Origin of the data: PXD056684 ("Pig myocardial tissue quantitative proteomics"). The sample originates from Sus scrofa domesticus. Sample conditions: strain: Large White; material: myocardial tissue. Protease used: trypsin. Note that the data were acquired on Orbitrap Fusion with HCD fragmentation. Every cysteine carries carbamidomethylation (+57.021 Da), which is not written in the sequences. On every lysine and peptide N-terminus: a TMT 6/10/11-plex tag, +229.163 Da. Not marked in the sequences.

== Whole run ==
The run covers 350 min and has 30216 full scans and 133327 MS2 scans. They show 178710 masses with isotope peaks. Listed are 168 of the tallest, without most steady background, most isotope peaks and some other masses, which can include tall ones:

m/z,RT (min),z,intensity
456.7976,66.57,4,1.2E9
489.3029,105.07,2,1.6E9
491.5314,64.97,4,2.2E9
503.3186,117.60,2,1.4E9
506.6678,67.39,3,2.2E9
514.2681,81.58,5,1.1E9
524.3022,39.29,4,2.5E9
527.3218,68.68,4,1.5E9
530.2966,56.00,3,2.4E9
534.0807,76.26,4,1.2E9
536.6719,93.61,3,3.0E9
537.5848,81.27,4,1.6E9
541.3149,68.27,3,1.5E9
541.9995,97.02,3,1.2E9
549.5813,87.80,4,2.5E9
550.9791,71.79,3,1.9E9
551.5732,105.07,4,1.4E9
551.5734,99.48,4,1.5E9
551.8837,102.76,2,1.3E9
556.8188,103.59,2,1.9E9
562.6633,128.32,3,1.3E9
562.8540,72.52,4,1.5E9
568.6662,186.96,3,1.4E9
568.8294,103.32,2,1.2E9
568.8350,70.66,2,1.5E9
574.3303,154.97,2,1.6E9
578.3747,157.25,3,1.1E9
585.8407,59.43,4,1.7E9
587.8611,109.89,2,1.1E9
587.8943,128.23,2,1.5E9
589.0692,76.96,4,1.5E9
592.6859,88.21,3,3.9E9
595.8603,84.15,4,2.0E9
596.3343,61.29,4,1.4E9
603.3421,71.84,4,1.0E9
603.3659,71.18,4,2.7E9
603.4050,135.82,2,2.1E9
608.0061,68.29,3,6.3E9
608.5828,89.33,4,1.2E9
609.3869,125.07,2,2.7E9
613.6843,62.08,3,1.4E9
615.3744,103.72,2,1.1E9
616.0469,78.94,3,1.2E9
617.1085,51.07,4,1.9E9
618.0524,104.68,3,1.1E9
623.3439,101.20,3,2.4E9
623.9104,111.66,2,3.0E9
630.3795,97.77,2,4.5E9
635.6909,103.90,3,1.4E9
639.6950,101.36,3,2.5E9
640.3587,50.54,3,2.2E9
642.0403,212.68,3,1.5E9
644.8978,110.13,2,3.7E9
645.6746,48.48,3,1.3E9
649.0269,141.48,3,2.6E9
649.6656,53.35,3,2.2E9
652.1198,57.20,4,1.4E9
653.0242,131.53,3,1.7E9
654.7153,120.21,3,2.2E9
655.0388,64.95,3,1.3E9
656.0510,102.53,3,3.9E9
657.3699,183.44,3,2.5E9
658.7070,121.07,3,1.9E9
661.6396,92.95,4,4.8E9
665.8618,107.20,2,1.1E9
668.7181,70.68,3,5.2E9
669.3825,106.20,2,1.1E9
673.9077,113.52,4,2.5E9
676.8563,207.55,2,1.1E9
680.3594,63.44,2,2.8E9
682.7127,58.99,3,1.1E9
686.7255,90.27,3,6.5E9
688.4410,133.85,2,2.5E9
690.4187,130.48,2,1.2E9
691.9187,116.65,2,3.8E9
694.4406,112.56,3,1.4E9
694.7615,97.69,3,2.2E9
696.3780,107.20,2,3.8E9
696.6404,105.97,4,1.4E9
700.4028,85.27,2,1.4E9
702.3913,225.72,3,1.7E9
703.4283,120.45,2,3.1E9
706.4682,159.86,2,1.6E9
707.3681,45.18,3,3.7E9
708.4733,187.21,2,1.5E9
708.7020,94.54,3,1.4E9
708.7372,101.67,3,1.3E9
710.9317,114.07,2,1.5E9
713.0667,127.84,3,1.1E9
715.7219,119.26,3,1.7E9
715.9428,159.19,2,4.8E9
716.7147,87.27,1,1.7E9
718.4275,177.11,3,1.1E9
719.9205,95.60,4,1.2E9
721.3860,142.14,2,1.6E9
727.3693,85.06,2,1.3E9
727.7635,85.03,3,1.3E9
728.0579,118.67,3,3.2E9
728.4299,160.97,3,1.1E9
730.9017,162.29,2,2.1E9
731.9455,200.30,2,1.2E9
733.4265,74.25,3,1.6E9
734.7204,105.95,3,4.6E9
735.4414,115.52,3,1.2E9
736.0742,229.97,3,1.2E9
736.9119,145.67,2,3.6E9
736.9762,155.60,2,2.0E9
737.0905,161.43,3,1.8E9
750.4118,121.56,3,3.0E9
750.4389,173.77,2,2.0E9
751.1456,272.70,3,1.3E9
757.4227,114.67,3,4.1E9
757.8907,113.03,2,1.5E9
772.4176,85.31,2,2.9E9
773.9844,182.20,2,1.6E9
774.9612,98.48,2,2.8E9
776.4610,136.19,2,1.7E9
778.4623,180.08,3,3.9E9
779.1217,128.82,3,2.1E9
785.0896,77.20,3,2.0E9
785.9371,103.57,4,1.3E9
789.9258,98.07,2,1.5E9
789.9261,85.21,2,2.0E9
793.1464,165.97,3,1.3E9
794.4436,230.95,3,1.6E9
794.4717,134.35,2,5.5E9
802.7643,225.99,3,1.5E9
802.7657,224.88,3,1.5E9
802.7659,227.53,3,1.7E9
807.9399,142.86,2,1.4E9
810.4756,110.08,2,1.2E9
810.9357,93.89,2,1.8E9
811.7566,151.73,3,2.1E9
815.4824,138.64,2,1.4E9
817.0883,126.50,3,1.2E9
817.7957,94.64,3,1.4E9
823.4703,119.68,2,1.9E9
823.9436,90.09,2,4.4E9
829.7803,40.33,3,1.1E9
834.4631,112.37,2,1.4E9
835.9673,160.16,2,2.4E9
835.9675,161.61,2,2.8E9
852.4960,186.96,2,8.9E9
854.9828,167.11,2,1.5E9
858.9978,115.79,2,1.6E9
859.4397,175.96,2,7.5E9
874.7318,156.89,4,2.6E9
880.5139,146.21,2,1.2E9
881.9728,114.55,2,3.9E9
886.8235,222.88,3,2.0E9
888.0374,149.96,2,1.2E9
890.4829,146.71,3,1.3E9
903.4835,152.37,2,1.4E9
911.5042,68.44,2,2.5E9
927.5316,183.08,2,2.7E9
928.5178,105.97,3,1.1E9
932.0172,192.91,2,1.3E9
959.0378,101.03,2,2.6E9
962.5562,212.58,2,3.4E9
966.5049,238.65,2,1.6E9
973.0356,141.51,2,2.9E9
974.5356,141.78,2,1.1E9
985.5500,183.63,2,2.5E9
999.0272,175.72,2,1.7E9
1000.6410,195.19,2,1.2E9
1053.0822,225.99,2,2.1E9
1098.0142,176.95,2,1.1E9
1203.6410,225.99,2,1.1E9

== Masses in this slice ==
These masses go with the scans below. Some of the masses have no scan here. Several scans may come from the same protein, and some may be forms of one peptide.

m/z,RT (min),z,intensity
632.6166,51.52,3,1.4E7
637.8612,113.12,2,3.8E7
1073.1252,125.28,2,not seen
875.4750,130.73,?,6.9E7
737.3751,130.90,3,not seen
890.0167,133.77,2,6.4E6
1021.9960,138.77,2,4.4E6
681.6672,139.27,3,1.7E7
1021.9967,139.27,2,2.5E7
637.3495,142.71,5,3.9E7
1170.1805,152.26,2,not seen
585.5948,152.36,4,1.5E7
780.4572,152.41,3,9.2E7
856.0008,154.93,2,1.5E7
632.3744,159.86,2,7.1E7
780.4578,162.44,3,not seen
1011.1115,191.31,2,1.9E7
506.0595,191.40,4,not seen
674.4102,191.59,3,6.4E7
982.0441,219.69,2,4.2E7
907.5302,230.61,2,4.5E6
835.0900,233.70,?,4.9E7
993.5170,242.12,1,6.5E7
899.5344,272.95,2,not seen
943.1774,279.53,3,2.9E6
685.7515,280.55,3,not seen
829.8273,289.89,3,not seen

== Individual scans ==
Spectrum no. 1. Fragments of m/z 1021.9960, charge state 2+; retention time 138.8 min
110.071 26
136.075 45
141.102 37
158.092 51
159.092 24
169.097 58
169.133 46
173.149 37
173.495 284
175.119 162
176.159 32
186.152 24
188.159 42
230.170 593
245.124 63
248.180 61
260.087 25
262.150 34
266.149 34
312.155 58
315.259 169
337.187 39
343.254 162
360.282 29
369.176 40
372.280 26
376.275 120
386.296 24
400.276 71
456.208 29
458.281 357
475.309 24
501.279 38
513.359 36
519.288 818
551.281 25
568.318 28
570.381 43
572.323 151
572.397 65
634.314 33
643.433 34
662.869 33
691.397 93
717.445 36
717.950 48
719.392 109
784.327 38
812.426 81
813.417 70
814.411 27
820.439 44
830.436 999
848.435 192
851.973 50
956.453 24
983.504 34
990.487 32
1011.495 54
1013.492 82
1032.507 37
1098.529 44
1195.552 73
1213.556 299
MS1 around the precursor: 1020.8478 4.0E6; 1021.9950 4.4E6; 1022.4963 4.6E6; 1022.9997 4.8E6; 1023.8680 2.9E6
Potential peptides:
#1 IDNFEYSDPVDGSISR, 99%
Source protein: Phosphoglucomutase-1 (A0A480K2R3)
Peak assignments: 136.075 (immonium Y); 158.092 (y1-NH3); 175.119 (y1); 230.170 (intact tag); 245.124 (y2-NH3); 260.087 (int DGS); 262.150 (y2); 312.155 (int DPV); 315.259 (a1); 343.254 (b1); 369.176 (int PVDG); 456.208 (int PVDGS); 458.281 (b2); 501.279 (y5-H2O); 519.288 (y5); 572.323 (b3); 634.314 (y6); 691.397 (a4); 719.392 (b4); 812.426 (y8-H2O); 820.439 (a5); 830.436 (y8); 848.435 (b5); 983.504 (a6); 1011.495 (b6); 1013.492 (prec-NH3++); 1098.529 (b7); 1195.552 (y11); 1213.556 (b8)

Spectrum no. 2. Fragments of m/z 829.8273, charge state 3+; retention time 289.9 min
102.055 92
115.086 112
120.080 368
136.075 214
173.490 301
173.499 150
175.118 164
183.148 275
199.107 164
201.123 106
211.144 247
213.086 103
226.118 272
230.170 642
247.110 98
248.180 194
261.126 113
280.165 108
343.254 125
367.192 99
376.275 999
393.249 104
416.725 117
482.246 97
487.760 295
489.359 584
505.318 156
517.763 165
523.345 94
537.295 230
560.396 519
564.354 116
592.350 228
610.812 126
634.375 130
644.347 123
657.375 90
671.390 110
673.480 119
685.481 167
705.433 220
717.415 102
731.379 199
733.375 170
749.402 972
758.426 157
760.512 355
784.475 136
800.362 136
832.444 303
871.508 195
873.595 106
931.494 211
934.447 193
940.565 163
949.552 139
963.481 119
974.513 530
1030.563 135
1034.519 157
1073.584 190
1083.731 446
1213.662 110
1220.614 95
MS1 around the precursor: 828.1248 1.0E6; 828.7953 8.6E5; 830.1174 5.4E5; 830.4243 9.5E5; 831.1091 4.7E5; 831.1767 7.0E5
Potential peptides:
#1 IYQDPQVM[+15.9949]LAPLISIALK, 99%
Source protein: Phosphoglucomutase-1 (A0A480K2R3)
Peak assignments: 136.075 (immonium Y); 230.170 (intact tag); 343.254 (b1); 376.275 (y1); 489.359 (y2); 560.396 (y3); 634.375 (b3); 673.480 (y4); 749.402 (b4); 760.512 (y5); 873.595 (y6); 974.513 (b6); 1073.584 (b7); 1083.731 (y8); 1220.614 (b8)

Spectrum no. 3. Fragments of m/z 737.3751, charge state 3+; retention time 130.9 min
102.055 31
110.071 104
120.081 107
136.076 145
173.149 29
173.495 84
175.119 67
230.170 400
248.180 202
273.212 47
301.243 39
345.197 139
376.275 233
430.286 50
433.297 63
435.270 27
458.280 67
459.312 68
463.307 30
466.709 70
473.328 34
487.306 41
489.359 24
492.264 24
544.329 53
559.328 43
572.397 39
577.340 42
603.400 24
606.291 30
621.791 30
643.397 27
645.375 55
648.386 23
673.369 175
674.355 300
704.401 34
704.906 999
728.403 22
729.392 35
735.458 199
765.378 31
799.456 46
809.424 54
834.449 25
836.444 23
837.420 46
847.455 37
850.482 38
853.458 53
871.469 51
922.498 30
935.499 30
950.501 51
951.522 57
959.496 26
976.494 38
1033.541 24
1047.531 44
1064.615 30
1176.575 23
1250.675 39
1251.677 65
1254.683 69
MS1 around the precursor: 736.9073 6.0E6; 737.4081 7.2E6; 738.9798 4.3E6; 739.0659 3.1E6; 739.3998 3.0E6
Potential peptides:
#1 GTVGEPTYEAEFQHFLR, 99%
Source protein: Cytoplasmic dynein 1 heavy chain 1 (A0A480ITF4)
Peak assignments: 102.055 (immonium E); 110.071 (immonium H); 120.081 (immonium F); 136.076 (immonium Y); 175.119 (y1); 230.170 (intact tag); 435.270 (y3); 459.312 (a3); 487.306 (b3); 544.329 (b4); 645.375 (a5); 673.369 (b5); 847.455 (y6); 853.458 (b7-H2O); 871.469 (b7); 976.494 (y7); 1047.531 (y8); 1176.575 (y9)

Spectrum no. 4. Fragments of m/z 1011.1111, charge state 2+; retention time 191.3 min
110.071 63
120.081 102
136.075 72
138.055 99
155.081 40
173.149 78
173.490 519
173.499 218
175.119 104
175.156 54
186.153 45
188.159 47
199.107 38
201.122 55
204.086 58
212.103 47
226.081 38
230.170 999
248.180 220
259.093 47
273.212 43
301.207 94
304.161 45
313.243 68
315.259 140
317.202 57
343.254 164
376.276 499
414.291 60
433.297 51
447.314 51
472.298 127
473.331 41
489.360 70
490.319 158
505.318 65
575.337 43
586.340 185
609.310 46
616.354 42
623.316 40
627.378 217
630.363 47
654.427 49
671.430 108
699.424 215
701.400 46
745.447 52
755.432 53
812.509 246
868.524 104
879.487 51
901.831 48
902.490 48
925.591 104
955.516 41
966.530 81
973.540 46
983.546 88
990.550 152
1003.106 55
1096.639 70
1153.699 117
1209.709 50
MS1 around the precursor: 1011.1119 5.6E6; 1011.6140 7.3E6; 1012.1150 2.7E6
Potential peptides:
#1 LENLLLLDLQHNK, 99%
Source protein: Proline and arginine rich end leucine rich repeat protein (PRELP, A0A8D0N186)
Peak assignments: 110.071 (immonium H); 230.170 (intact tag); 315.259 (a1); 343.254 (b1); 376.276 (y1); 472.298 (b2); 490.319 (y2); 586.340 (b3); 627.378 (y3); 671.430 (a4); 699.424 (b4); 755.432 (y4); 812.509 (b5); 868.524 (y5); 925.591 (b6); 966.530 (y6-NH3); 983.546 (y6); 1096.639 (y7); 1153.699 (b8); 1209.709 (y8)

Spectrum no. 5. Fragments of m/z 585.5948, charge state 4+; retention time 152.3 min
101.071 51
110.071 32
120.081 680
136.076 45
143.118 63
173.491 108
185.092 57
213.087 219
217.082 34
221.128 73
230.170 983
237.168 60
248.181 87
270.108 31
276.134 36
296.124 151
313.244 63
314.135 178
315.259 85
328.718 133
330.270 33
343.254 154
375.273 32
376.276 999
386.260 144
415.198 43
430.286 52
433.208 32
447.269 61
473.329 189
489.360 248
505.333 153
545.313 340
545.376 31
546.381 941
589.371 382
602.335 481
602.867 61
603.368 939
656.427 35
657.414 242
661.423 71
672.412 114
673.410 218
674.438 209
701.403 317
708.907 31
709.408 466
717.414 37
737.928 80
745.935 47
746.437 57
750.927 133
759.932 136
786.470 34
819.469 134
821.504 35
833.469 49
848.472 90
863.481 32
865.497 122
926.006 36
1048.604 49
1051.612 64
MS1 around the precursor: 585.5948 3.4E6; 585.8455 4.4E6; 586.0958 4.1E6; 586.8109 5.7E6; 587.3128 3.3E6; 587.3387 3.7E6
Potential peptides:
#1 LSDGVFKPDTFQGLK, 99%
Source protein: Proline and arginine rich end leucine rich repeat protein (PRELP, A0A8D0N186)
Peak assignments: 101.071 (immonium Q); 120.081 (immonium F); 185.092 (int PD-CO); 213.087 (int PD); 217.082 (int DT); 230.170 (intact tag); 276.134 (int FQ); 296.124 (int PDT-H2O); 314.135 (int PDT); 315.259 (a1); 343.254 (b1); 376.276 (y1); 430.286 (b2); 489.360 (y2); 505.333 (int FK); 545.313 (b3); 546.381 (y3); 602.335 (b4); 603.368 (b7++); 656.427 (y4-H2O); 657.414 (y4-NH3); 661.423 (int GVFK); 673.410 (a5); 674.438 (y4); 701.403 (b5); 709.408 (b9++); 717.414 (int FKPD); 750.927 (b10-H2O++); 759.932 (b10++); 821.504 (y5); 833.469 (b11++); 848.472 (b6); 926.006 (b13++)

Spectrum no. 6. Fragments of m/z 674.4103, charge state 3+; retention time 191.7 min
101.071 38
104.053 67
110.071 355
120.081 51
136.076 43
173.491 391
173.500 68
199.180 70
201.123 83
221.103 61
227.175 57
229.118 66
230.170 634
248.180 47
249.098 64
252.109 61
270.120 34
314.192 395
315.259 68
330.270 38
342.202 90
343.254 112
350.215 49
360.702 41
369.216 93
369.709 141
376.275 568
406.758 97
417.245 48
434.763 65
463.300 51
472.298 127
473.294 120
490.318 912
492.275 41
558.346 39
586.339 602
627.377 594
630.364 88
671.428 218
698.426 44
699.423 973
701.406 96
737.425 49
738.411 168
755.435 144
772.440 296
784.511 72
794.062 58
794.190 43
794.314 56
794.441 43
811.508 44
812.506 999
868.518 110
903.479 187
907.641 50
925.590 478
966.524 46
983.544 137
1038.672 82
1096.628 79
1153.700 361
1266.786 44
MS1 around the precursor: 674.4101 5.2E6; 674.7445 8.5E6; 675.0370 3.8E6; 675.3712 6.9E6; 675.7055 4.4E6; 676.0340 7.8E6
The same neutral mass as scan 4, in a different charge state and at about the same time. Shared peaks include that scan's b8, y1, y2, y3, y4, y5, y6 and y7.
Potential peptides:
#1 LENLLLLDLQHNK, 99%
Source protein: Proline and arginine rich end leucine rich repeat protein (PRELP, A0A8D0N186)
Peak assignments: 101.071 (immonium Q); 110.071 (immonium H); 199.180 (int LL-CO); 201.123 (int LD-CO); 227.175 (int LL); 229.118 (int LD); 230.170 (intact tag); 252.109 (int HN); 314.192 (y3++); 315.259 (a1); 342.202 (int LLD); 343.254 (b1); 369.709 (y4-NH3++); 376.275 (y1); 434.763 (y5++); 472.298 (b2); 473.294 (y2-NH3); 490.318 (y2); 492.275 (y6++); 558.346 (a3); 586.339 (b3); 627.377 (y3); 671.428 (a4); 699.423 (b4); 737.425 (y4-H2O); 738.411 (y4-NH3); 755.435 (y4); 784.511 (a5); 812.506 (b5); 868.518 (y5); 925.590 (b6); 966.524 (y6-NH3); 983.544 (y6); 1038.672 (b7); 1096.628 (y7); 1153.700 (b8); 1266.786 (b9)

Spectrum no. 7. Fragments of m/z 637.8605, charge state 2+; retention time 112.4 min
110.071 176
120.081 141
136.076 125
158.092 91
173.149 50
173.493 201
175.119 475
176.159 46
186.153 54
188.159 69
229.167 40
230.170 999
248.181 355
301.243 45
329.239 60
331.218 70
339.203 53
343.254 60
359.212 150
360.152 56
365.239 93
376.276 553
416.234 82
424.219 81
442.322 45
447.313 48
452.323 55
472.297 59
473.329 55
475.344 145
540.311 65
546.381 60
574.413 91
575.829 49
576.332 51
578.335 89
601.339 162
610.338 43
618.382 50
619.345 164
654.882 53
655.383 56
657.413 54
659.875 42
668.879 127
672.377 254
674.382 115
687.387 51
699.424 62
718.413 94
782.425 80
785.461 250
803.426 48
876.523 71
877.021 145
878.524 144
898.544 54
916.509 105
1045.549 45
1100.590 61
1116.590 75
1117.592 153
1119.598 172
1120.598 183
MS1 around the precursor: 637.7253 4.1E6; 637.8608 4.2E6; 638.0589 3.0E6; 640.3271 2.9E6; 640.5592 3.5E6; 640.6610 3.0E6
Potential peptides:
#1 ELEALISDR, 99%
Source protein: Phosphoglucomutase-1 (A0A480K2R3)
Peak assignments: 158.092 (y1-NH3); 175.119 (y1); 230.170 (intact tag); 331.218 (a1); 359.212 (b1); 360.152 (y3-NH3); 472.297 (b2); 601.339 (b3); 672.377 (b4); 674.382 (y6); 785.461 (b5); 803.426 (y7); 898.544 (b6); 916.509 (y8)

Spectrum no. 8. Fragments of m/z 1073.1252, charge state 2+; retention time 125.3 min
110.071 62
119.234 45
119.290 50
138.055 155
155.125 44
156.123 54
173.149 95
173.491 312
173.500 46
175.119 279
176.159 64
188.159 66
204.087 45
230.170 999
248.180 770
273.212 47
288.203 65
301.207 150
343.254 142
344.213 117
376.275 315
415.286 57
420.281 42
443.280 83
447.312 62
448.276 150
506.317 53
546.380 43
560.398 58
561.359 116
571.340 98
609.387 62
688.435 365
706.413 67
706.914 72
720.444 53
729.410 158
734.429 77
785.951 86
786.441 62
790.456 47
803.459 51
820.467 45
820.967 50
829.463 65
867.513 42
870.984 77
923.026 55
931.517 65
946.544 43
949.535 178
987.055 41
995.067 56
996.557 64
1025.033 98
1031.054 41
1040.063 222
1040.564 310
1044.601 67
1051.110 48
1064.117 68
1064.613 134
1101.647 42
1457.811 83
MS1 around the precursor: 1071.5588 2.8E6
Potential peptides:
#1 LYIDSYEKDLAK, 90%
Source protein: Phosphoglucomutase-1 (A0A480K2R3)
Peak assignments: 230.170 (intact tag); 343.254 (b1); 376.275 (y1); 447.312 (y2); 506.317 (b2); 560.398 (y3); 706.413 (y8++); 706.914 (y8++ 13C); 734.429 (b4); 820.467 (y10++); 820.967 (y10++ 13C); 1064.117 (prec-H2O++); 1064.613 (prec-NH3++)

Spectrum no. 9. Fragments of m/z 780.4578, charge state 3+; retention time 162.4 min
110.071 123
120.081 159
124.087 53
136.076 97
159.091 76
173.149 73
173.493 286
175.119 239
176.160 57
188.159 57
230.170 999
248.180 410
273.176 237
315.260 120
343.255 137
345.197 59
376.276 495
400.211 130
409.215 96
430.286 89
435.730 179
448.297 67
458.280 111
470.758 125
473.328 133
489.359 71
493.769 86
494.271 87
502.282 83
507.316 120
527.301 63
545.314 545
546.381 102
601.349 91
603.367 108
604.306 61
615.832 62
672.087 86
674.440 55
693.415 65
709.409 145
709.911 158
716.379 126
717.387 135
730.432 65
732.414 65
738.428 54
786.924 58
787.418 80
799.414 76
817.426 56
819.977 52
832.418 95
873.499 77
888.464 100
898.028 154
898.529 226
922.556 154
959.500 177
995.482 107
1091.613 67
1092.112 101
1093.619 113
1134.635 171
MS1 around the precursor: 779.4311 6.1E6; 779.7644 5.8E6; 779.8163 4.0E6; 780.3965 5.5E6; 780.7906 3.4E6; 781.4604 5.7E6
Same neutral mass as scan 5, in a different charge state, but 10 min later. The peaks in common include scan 5's b2, b3, b7++, b9++, y1, y2, y3 and y4.
Potential peptides:
#1 LSDGVFKPDTFQGLK, 99%
Source protein: Proline and arginine rich end leucine rich repeat protein (PRELP, A0A8D0N186)
Peak assignments: 120.081 (immonium F); 230.170 (intact tag); 315.260 (a1); 343.255 (b1); 376.276 (y1); 430.286 (b2); 489.359 (y2); 527.301 (b3-H2O); 545.314 (b3); 546.381 (y3); 603.367 (b7++); 674.440 (y4); 709.409 (b9++); 709.911 (b9++ 13C); 819.977 (y10++); 898.028 (y12++); 898.529 (y12++ 13C); 922.556 (y6); 1134.635 (y8)

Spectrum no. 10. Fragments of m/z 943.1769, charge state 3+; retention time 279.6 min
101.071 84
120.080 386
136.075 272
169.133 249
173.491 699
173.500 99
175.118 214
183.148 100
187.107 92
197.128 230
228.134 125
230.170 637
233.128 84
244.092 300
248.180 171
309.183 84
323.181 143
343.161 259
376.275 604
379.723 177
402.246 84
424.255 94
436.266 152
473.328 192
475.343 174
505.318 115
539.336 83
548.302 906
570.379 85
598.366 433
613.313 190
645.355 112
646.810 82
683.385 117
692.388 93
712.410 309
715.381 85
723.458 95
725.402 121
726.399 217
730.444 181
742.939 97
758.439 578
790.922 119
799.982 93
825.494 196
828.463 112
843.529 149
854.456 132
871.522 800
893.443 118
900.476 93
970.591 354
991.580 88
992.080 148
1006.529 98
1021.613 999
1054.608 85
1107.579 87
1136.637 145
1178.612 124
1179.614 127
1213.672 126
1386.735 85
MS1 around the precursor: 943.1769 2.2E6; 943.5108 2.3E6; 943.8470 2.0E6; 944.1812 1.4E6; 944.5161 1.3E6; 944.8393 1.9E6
Potential peptides:
#1 FGNPLLVQDVESYDPVLNPVLNR, 99%
Source protein: Cytoplasmic dynein 1 heavy chain 1 (A0A480ITF4)
Peak assignments: 101.071 (immonium Q); 120.080 (immonium F); 136.075 (immonium Y); 169.133 (int PV-CO); 175.118 (y1); 197.128 (int PV); 228.134 (int VQ); 230.170 (intact tag); 244.092 (int QD); 343.161 (int VQD); 402.246 (y3); 424.255 (int PVLN); 548.302 (b3); 598.366 (y5); 645.355 (b4); 712.410 (y6); 730.444 (a5); 758.439 (b5); 825.494 (y7); 843.529 (a6); 871.522 (b6); 970.591 (b7); 1021.613 (y9); 1136.637 (y10); 1213.672 (b9); 1386.735 (y12)

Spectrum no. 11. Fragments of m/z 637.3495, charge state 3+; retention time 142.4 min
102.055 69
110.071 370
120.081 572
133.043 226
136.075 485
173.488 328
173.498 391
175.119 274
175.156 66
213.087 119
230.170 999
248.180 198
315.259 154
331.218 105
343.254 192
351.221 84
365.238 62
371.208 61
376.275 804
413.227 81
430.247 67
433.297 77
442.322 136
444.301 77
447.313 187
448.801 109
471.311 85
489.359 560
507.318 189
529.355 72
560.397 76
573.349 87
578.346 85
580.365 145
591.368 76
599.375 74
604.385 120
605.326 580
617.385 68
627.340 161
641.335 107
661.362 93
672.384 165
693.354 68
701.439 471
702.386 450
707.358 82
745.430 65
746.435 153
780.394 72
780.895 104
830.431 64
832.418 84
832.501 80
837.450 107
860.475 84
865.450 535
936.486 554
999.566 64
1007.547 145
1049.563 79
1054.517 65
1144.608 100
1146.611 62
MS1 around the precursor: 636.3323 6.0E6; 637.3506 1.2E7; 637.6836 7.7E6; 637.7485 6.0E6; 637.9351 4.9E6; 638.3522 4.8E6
Potential peptides:
#1 TIEEYAICPDLK, 99%
Source protein: Phosphoglucomutase-1 (A0A480K2R3)
Peak assignments: 102.055 (immonium E); 133.043 (immonium C(cam)); 136.075 (immonium Y); 230.170 (intact tag); 331.218 (b1); 351.221 (y4++); 376.275 (y1); 444.301 (b2); 489.359 (y2); 573.349 (b3); 604.385 (y3); 701.439 (y4); 702.386 (b4); 837.450 (a5); 865.450 (b5); 936.486 (b6); 1049.563 (b7)

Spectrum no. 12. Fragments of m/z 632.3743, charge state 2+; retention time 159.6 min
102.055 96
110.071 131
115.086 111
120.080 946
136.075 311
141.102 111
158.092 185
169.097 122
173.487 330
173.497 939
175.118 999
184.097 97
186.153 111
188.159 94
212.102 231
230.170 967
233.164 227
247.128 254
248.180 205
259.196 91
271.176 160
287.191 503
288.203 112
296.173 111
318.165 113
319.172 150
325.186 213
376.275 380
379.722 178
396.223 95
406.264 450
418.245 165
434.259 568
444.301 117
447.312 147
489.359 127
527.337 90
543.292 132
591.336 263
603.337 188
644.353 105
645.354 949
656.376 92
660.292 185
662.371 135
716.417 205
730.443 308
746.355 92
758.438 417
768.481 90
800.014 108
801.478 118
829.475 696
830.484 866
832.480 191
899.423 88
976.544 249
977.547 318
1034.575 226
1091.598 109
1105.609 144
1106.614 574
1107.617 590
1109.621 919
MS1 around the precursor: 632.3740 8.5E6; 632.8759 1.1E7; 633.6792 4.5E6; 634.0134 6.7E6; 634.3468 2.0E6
Potential peptides:
#1 GFPNLAFIR, 99%
Source protein: Proline and arginine rich end leucine rich repeat protein (PRELP, A0A8D0N186)
Peak assignments: 120.080 (immonium F); 158.092 (y1-NH3); 175.118 (y1); 212.102 (int PN); 230.170 (intact tag); 259.196 (a1); 271.176 (y2-NH3); 287.191 (b1); 288.203 (y2); 325.186 (int PNL); 396.223 (int PNLA); 406.264 (a2); 418.245 (y3-NH3); 434.259 (b2); 543.292 (int PNLAF); 645.354 (b4); 656.376 (int PNLAFI); 730.443 (a5); 758.438 (b5); 801.478 (a6); 829.475 (b6); 830.484 (y7); 976.544 (b7); 977.547 (y8)

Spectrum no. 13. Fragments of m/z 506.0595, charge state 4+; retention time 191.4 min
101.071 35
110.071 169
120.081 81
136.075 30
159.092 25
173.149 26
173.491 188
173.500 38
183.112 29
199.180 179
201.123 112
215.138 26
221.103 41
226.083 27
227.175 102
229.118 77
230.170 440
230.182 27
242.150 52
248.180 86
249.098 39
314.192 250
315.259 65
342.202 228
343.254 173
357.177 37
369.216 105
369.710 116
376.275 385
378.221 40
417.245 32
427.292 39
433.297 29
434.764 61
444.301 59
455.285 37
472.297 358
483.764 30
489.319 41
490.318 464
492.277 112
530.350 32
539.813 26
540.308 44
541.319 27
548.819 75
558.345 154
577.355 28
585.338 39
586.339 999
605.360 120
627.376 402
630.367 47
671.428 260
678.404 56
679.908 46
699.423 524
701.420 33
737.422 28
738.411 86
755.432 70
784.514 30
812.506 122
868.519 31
Same neutral mass as scan 6, at another charge and at about the same time. Recurring here: scan 6's y1, y2, y3, y3++, y4, y5, y5++ and y6++.
Potential peptides:
#1 LENLLLLDLQHNK, 99%
Source protein: Proline and arginine rich end leucine rich repeat protein (PRELP, A0A8D0N186)
Peak assignments: 101.071 (immonium Q); 110.071 (immonium H); 199.180 (int LL-CO); 201.123 (int LD-CO); 227.175 (int LL); 229.118 (int LD); 230.170 (intact tag); 242.150 (int LQ); 314.192 (y3++); 315.259 (a1); 342.202 (int LLD); 343.254 (b1); 357.177 (int ENL); 369.710 (y4-NH3++); 376.275 (y1); 378.221 (y4++); 434.764 (y5++); 444.301 (a2); 455.285 (int LLLD); 472.297 (b2); 483.764 (y6-NH3++); 490.318 (y2); 492.277 (y6++); 539.813 (y7-H2O++); 540.308 (y7-NH3++); 548.819 (y7++); 558.345 (a3); 586.339 (b3); 605.360 (y8++); 627.376 (y3); 671.428 (a4); 699.423 (b4); 737.422 (y4-H2O); 738.411 (y4-NH3); 755.432 (y4); 784.514 (a5); 812.506 (b5); 868.519 (y5)

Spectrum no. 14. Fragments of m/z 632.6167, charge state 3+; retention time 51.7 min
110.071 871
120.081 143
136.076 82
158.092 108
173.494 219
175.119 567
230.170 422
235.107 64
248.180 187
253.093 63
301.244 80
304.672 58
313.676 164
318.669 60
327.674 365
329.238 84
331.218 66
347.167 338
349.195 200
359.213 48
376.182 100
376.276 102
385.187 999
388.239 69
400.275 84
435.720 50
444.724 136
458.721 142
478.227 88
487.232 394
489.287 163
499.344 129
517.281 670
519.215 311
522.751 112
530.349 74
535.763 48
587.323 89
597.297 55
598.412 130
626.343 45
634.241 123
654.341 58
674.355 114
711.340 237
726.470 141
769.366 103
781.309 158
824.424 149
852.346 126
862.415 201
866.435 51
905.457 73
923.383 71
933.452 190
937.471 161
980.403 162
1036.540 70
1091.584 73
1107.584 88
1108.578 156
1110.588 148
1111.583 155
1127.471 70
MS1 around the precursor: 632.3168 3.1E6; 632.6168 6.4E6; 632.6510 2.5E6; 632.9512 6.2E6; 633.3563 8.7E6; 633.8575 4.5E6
Potential peptides:
#1 TGEHDFGAAFDGDGDR, 99%
Source protein: Phosphoglucomutase-1 (A0A480K2R3)
Peak assignments: 110.071 (immonium H); 120.081 (immonium F); 158.092 (y1-NH3); 175.119 (y1); 230.170 (intact tag); 253.093 (int HD); 318.669 (b4-H2O++); 327.674 (b4++); 331.218 (b1); 347.167 (y3); 376.182 (b5-H2O++); 385.187 (b5++); 388.239 (b2); 458.721 (b6++); 478.227 (b7-H2O++); 487.232 (b7++); 489.287 (a3); 517.281 (b3); 519.215 (y5); 522.751 (b8++); 626.343 (a4); 634.241 (y6); 654.341 (b4); 769.366 (b5); 781.309 (y7); 852.346 (y8); 923.383 (y9); 980.403 (y10); 1127.471 (y11)
Likely also present: EVESMGAHLNAYSTR (3+), giving 587.323 (b3); 597.297 (y5); 674.355 (b4); 711.340 (y6); 824.424 (y7); 862.415 (b6); 933.452 (b7)

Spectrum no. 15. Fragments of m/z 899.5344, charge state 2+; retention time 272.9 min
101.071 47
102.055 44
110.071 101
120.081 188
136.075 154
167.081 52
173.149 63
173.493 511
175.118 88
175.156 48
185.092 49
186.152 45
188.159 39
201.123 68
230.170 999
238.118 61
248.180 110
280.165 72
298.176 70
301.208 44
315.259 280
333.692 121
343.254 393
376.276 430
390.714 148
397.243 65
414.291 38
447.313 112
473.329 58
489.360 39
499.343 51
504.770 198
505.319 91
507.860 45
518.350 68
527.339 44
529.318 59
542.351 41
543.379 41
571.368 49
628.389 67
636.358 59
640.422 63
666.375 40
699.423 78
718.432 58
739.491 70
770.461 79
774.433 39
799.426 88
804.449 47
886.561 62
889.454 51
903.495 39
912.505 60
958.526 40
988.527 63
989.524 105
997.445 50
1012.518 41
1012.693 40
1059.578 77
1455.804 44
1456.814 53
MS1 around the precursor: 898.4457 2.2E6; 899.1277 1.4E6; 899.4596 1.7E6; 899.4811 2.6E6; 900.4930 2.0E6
Potential peptides:
#1 LPSLVFLYMEK, 99%
Source protein: Proline and arginine rich end leucine rich repeat protein (PRELP, A0A8D0N186)
Peak assignments: 102.055 (immonium E); 120.081 (immonium F); 136.075 (immonium Y); 230.170 (intact tag); 280.165 (int PSL-H2O); 298.176 (int PSL); 315.259 (a1); 343.254 (b1); 376.276 (y1); 397.243 (int PSLV); 499.343 (a3); 505.319 (y2); 527.339 (b3); 636.358 (y3); 640.422 (b4); 739.491 (b5); 799.426 (y4); 886.561 (b6); 912.505 (y5); 1059.578 (y6); 1455.804 (y10); 1456.814 (y10 13C)

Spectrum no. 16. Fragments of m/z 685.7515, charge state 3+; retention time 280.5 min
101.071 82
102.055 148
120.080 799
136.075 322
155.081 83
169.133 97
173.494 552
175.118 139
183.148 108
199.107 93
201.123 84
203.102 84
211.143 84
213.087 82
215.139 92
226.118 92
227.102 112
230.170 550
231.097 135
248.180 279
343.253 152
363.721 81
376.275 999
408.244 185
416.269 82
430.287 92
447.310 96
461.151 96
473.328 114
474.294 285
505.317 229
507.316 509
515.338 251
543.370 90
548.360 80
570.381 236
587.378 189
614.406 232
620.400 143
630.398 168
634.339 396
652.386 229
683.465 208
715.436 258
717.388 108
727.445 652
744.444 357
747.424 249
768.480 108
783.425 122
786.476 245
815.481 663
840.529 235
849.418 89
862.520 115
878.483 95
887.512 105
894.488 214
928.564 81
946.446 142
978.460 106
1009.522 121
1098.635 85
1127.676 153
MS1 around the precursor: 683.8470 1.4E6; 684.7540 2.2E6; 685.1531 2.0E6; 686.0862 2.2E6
Potential peptides:
#1 LSLSNAISTVLPLTQLR, 99%
Source protein: Cytoplasmic dynein 1 heavy chain 1 (A0A480ITF4)
Peak assignments: 101.071 (immonium Q); 175.118 (y1); 230.170 (intact tag); 343.253 (b1); 430.287 (b2); 543.370 (b3); 630.398 (b4); 727.445 (y6); 744.444 (b5); 815.481 (b6); 840.529 (y7); 928.564 (b7); 1098.635 (b9-H2O); 1127.676 (y10)

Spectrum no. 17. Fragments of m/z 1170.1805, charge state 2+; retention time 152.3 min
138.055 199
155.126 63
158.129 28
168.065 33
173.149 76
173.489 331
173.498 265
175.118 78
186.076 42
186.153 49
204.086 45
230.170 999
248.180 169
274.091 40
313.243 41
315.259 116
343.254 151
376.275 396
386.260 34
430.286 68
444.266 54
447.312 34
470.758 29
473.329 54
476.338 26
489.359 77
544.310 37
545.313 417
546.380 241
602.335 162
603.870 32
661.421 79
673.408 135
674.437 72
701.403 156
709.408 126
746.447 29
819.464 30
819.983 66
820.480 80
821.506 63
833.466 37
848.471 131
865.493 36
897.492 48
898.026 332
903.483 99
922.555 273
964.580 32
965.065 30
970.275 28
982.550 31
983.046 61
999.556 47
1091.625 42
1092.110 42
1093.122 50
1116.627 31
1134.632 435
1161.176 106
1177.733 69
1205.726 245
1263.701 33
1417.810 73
The same neutral mass as scan 5, at another charge and at about the same time. Shared peaks include scan 5's b6, b9++, b11++, y1, y2, y3, y4 and y5.
Potential peptides:
#1 LSDGVFKPDTFQGLK, 99%
Source protein: Proline and arginine rich end leucine rich repeat protein (PRELP, A0A8D0N186)
Peak assignments: 230.170 (intact tag); 315.259 (a1); 343.254 (b1); 376.275 (y1); 430.286 (b2); 489.359 (y2); 545.313 (b3); 546.380 (y3); 602.335 (b4); 661.421 (int GVFK); 673.408 (a5); 674.437 (y4); 701.403 (b5); 709.408 (b9++); 746.447 (y9++); 819.983 (y10++); 820.480 (a6); 821.506 (y5); 833.466 (b11++); 848.471 (b6); 897.492 (b12++); 898.026 (y12++); 922.555 (y6); 982.550 (b14++); 983.046 (b14++ 13C); 1116.627 (y8-H2O); 1134.632 (y8); 1161.176 (prec-H2O++); 1177.733 (a7); 1205.726 (b7); 1417.810 (b9)

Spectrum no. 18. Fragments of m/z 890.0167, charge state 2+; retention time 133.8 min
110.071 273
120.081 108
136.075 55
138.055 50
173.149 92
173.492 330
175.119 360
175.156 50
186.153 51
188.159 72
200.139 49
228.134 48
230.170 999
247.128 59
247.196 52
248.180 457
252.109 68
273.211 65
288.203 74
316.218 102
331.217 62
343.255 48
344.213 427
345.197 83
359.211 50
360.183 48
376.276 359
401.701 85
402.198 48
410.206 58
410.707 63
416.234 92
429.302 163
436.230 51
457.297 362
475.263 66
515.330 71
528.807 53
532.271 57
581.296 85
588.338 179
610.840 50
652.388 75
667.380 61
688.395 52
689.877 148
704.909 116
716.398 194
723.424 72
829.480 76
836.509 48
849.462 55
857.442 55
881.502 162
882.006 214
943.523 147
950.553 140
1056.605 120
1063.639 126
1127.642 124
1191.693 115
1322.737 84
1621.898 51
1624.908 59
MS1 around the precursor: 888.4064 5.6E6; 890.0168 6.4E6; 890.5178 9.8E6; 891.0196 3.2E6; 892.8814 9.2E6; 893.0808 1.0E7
Potential peptides:
#1 NLMQLNLAHNILR, 99%
Source protein: Proline and arginine rich end leucine rich repeat protein (PRELP, A0A8D0N186)
Peak assignments: 110.071 (immonium H); 175.119 (y1); 200.139 (int LN-CO); 228.134 (int LN); 230.170 (intact tag); 252.109 (int HN); 288.203 (y2); 316.218 (a1); 344.213 (b1); 429.302 (a2); 436.230 (int NLAH); 457.297 (b2); 515.330 (y4); 588.338 (b3); 652.388 (y5); 689.877 (b10++); 716.398 (b4); 723.424 (y6); 829.480 (b5); 836.509 (y7); 881.502 (prec-NH3++); 882.006 (prec-NH3++ 13C); 943.523 (b6); 950.553 (y8); 1056.605 (b7); 1063.639 (y9); 1127.642 (b8); 1191.693 (y10); 1322.737 (y11)

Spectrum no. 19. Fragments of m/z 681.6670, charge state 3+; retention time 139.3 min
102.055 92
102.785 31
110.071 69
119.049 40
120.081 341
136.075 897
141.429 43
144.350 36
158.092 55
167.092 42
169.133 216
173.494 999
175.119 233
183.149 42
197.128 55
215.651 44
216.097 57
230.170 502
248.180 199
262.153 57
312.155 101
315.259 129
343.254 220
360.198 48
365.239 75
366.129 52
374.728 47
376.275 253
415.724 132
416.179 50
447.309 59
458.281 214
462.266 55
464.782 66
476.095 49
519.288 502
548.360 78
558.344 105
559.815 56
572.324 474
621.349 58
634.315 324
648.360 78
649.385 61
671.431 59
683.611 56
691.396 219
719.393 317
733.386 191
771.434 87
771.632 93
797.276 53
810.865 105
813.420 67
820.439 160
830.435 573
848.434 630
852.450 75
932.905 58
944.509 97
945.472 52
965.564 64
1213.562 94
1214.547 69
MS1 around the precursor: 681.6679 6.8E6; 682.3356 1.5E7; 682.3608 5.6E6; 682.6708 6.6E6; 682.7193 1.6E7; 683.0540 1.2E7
Same neutral mass as scan 1, in a different charge state. The peaks in common include that scan's b4, b5, b8, y1, y2, y5, y6 and y8.
Potential peptides:
#1 IDNFEYSDPVDGSISR, 99%
Source protein: Phosphoglucomutase-1 (A0A480K2R3)
Peak assignments: 102.055 (immonium E); 120.081 (immonium F); 136.075 (immonium Y); 158.092 (y1-NH3); 169.133 (int PV-CO); 175.119 (y1); 197.128 (int PV); 230.170 (intact tag); 262.153 (y2); 312.155 (int DPV); 315.259 (a1); 343.254 (b1); 366.129 (int YSD); 415.724 (y8++); 458.281 (b2); 462.266 (y4); 519.288 (y5); 572.324 (b3); 634.315 (y6); 691.396 (a4); 719.393 (b4); 733.386 (y7); 820.439 (a5); 830.435 (y8); 848.434 (b5); 1213.562 (b8)

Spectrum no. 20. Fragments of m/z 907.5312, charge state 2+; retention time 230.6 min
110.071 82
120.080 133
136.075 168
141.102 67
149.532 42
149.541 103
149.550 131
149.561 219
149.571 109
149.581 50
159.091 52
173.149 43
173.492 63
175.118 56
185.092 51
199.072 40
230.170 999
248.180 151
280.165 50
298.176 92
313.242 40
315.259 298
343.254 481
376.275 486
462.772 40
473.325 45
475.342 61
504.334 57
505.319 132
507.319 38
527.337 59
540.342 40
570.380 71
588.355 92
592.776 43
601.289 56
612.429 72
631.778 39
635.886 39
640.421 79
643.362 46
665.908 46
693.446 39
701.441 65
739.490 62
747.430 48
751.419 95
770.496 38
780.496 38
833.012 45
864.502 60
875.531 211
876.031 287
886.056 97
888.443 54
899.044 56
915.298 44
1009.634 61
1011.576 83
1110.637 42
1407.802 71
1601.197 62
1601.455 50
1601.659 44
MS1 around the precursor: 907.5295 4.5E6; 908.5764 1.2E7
Against scan 15, the neutral mass is about 15.99 Da heavier. The peaks in common include that scan's b1, b3, b4, b5, y1 and y2.
Potential peptides:
#1 LPSLVFLYM[+15.9949]EK, 99%
Source protein: Proline and arginine rich end leucine rich repeat protein (PRELP, A0A8D0N186)
Peak assignments: 120.080 (immonium F); 136.075 (immonium Y); 230.170 (intact tag); 280.165 (int PSL-H2O); 298.176 (int PSL); 315.259 (a1); 343.254 (b1); 376.275 (y1); 505.319 (y2); 527.337 (b3); 588.355 (y3-CH4SO); 612.429 (a4); 640.421 (b4); 739.490 (b5); 751.419 (y4-CH4SO); 864.502 (y5-CH4SO); 875.531 (prec-CH4SO++); 876.031 (prec-CH4SO++ 13C); 1011.576 (y6-CH4SO); 1110.637 (y7-CH4SO); 1407.802 (y10-CH4SO)

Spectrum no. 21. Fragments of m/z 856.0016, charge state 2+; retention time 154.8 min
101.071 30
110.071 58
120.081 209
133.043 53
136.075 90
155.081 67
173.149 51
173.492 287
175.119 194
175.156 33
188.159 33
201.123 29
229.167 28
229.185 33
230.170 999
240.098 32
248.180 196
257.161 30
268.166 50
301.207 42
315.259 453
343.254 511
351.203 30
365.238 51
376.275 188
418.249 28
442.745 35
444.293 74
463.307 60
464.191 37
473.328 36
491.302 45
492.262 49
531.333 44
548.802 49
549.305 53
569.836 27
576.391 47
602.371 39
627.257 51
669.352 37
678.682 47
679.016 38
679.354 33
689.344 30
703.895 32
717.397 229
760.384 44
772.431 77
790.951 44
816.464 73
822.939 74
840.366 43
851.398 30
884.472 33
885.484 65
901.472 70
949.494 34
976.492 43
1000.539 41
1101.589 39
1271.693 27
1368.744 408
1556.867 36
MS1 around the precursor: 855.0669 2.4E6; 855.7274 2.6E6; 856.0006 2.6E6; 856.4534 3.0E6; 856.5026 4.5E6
Potential peptides:
#1 IPGLTVEQAEAVVR, 99%
Source protein: Cytoplasmic dynein 1 heavy chain 1 (A0A480ITF4)
Peak assignments: 101.071 (immonium Q); 175.119 (y1); 230.170 (intact tag); 257.161 (y2-NH3); 268.166 (int PGL); 315.259 (a1); 343.254 (b1); 444.293 (y4); 492.262 (y9-NH3++); 772.431 (y7); 901.472 (y8); 1000.539 (y9); 1101.589 (y10); 1271.693 (y12); 1368.744 (y13)

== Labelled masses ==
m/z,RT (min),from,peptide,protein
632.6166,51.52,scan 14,TGEHDFGAAFDGDGDR,Phosphoglucomutase-1 (A0A480K2R3)
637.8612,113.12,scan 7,ELEALISDR,Phosphoglucomutase-1 (A0A480K2R3)
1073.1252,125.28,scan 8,LYIDSYEKDLAK,Phosphoglucomutase-1 (A0A480K2R3)
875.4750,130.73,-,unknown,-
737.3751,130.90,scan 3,GTVGEPTYEAEFQHFLR,Cytoplasmic dynein 1 heavy chain 1 (A0A480ITF4)
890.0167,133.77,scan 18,NLMQLNLAHNILR,PRELP
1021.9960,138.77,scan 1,IDNFEYSDPVDGSISR,Phosphoglucomutase-1 (A0A480K2R3)
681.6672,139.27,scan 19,IDNFEYSDPVDGSISR,Phosphoglucomutase-1 (A0A480K2R3)
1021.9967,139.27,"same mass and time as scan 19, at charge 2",IDNFEYSDPVDGSISR,Phosphoglucomutase-1 (A0A480K2R3)
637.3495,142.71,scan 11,TIEEYAICPDLK,Phosphoglucomutase-1 (A0A480K2R3)
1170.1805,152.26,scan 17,LSDGVFKPDTFQGLK,PRELP
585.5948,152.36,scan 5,LSDGVFKPDTFQGLK,PRELP
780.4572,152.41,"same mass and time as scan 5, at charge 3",LSDGVFKPDTFQGLK,PRELP
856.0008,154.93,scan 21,IPGLTVEQAEAVVR,Cytoplasmic dynein 1 heavy chain 1 (A0A480ITF4)
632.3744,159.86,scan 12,GFPNLAFIR,PRELP
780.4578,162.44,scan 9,LSDGVFKPDTFQGLK,PRELP
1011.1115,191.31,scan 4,LENLLLLDLQHNK,PRELP
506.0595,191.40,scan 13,LENLLLLDLQHNK,PRELP
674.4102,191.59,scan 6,LENLLLLDLQHNK,PRELP
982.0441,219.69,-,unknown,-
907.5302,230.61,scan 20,LPSLVFLYM[+15.9949]EK,PRELP
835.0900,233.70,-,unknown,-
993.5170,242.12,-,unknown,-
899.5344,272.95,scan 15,LPSLVFLYMEK,PRELP
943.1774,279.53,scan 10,FGNPLLVQDVESYDPVLNPVLNR,Cytoplasmic dynein 1 heavy chain 1 (A0A480ITF4)
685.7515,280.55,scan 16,LSLSNAISTVLPLTQLR,Cytoplasmic dynein 1 heavy chain 1 (A0A480ITF4)
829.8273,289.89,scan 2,IYQDPQVM[+15.9949]LAPLISIALK,Phosphoglucomutase-1 (A0A480K2R3)

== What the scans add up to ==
- Scans 1, 2, 7, 8, 11, 14 and 19: 6 peptides of Phosphoglucomutase-1 (A0A480K2R3). These scans cover residues 181-192, 306-321, 472-480, 499-514 and 544-573 of its 590 residues.
- Scans 3, 10, 16 and 21: 4 peptides of Cytoplasmic dynein 1 heavy chain 1 (A0A480ITF4). These scans cover residues 3649-3671, 3914-3930, 3944-3957 and 4595-4611 of its 4666 residues.
- Scans 4, 5, 6, 9, 12, 13, 15, 17, 18 and 20: 5 peptides of Proline and arginine rich end leucine rich repeat protein (PRELP, A0A8D0N186). These scans cover residues 191-201, 236-276 and 306-314 of its 424 residues.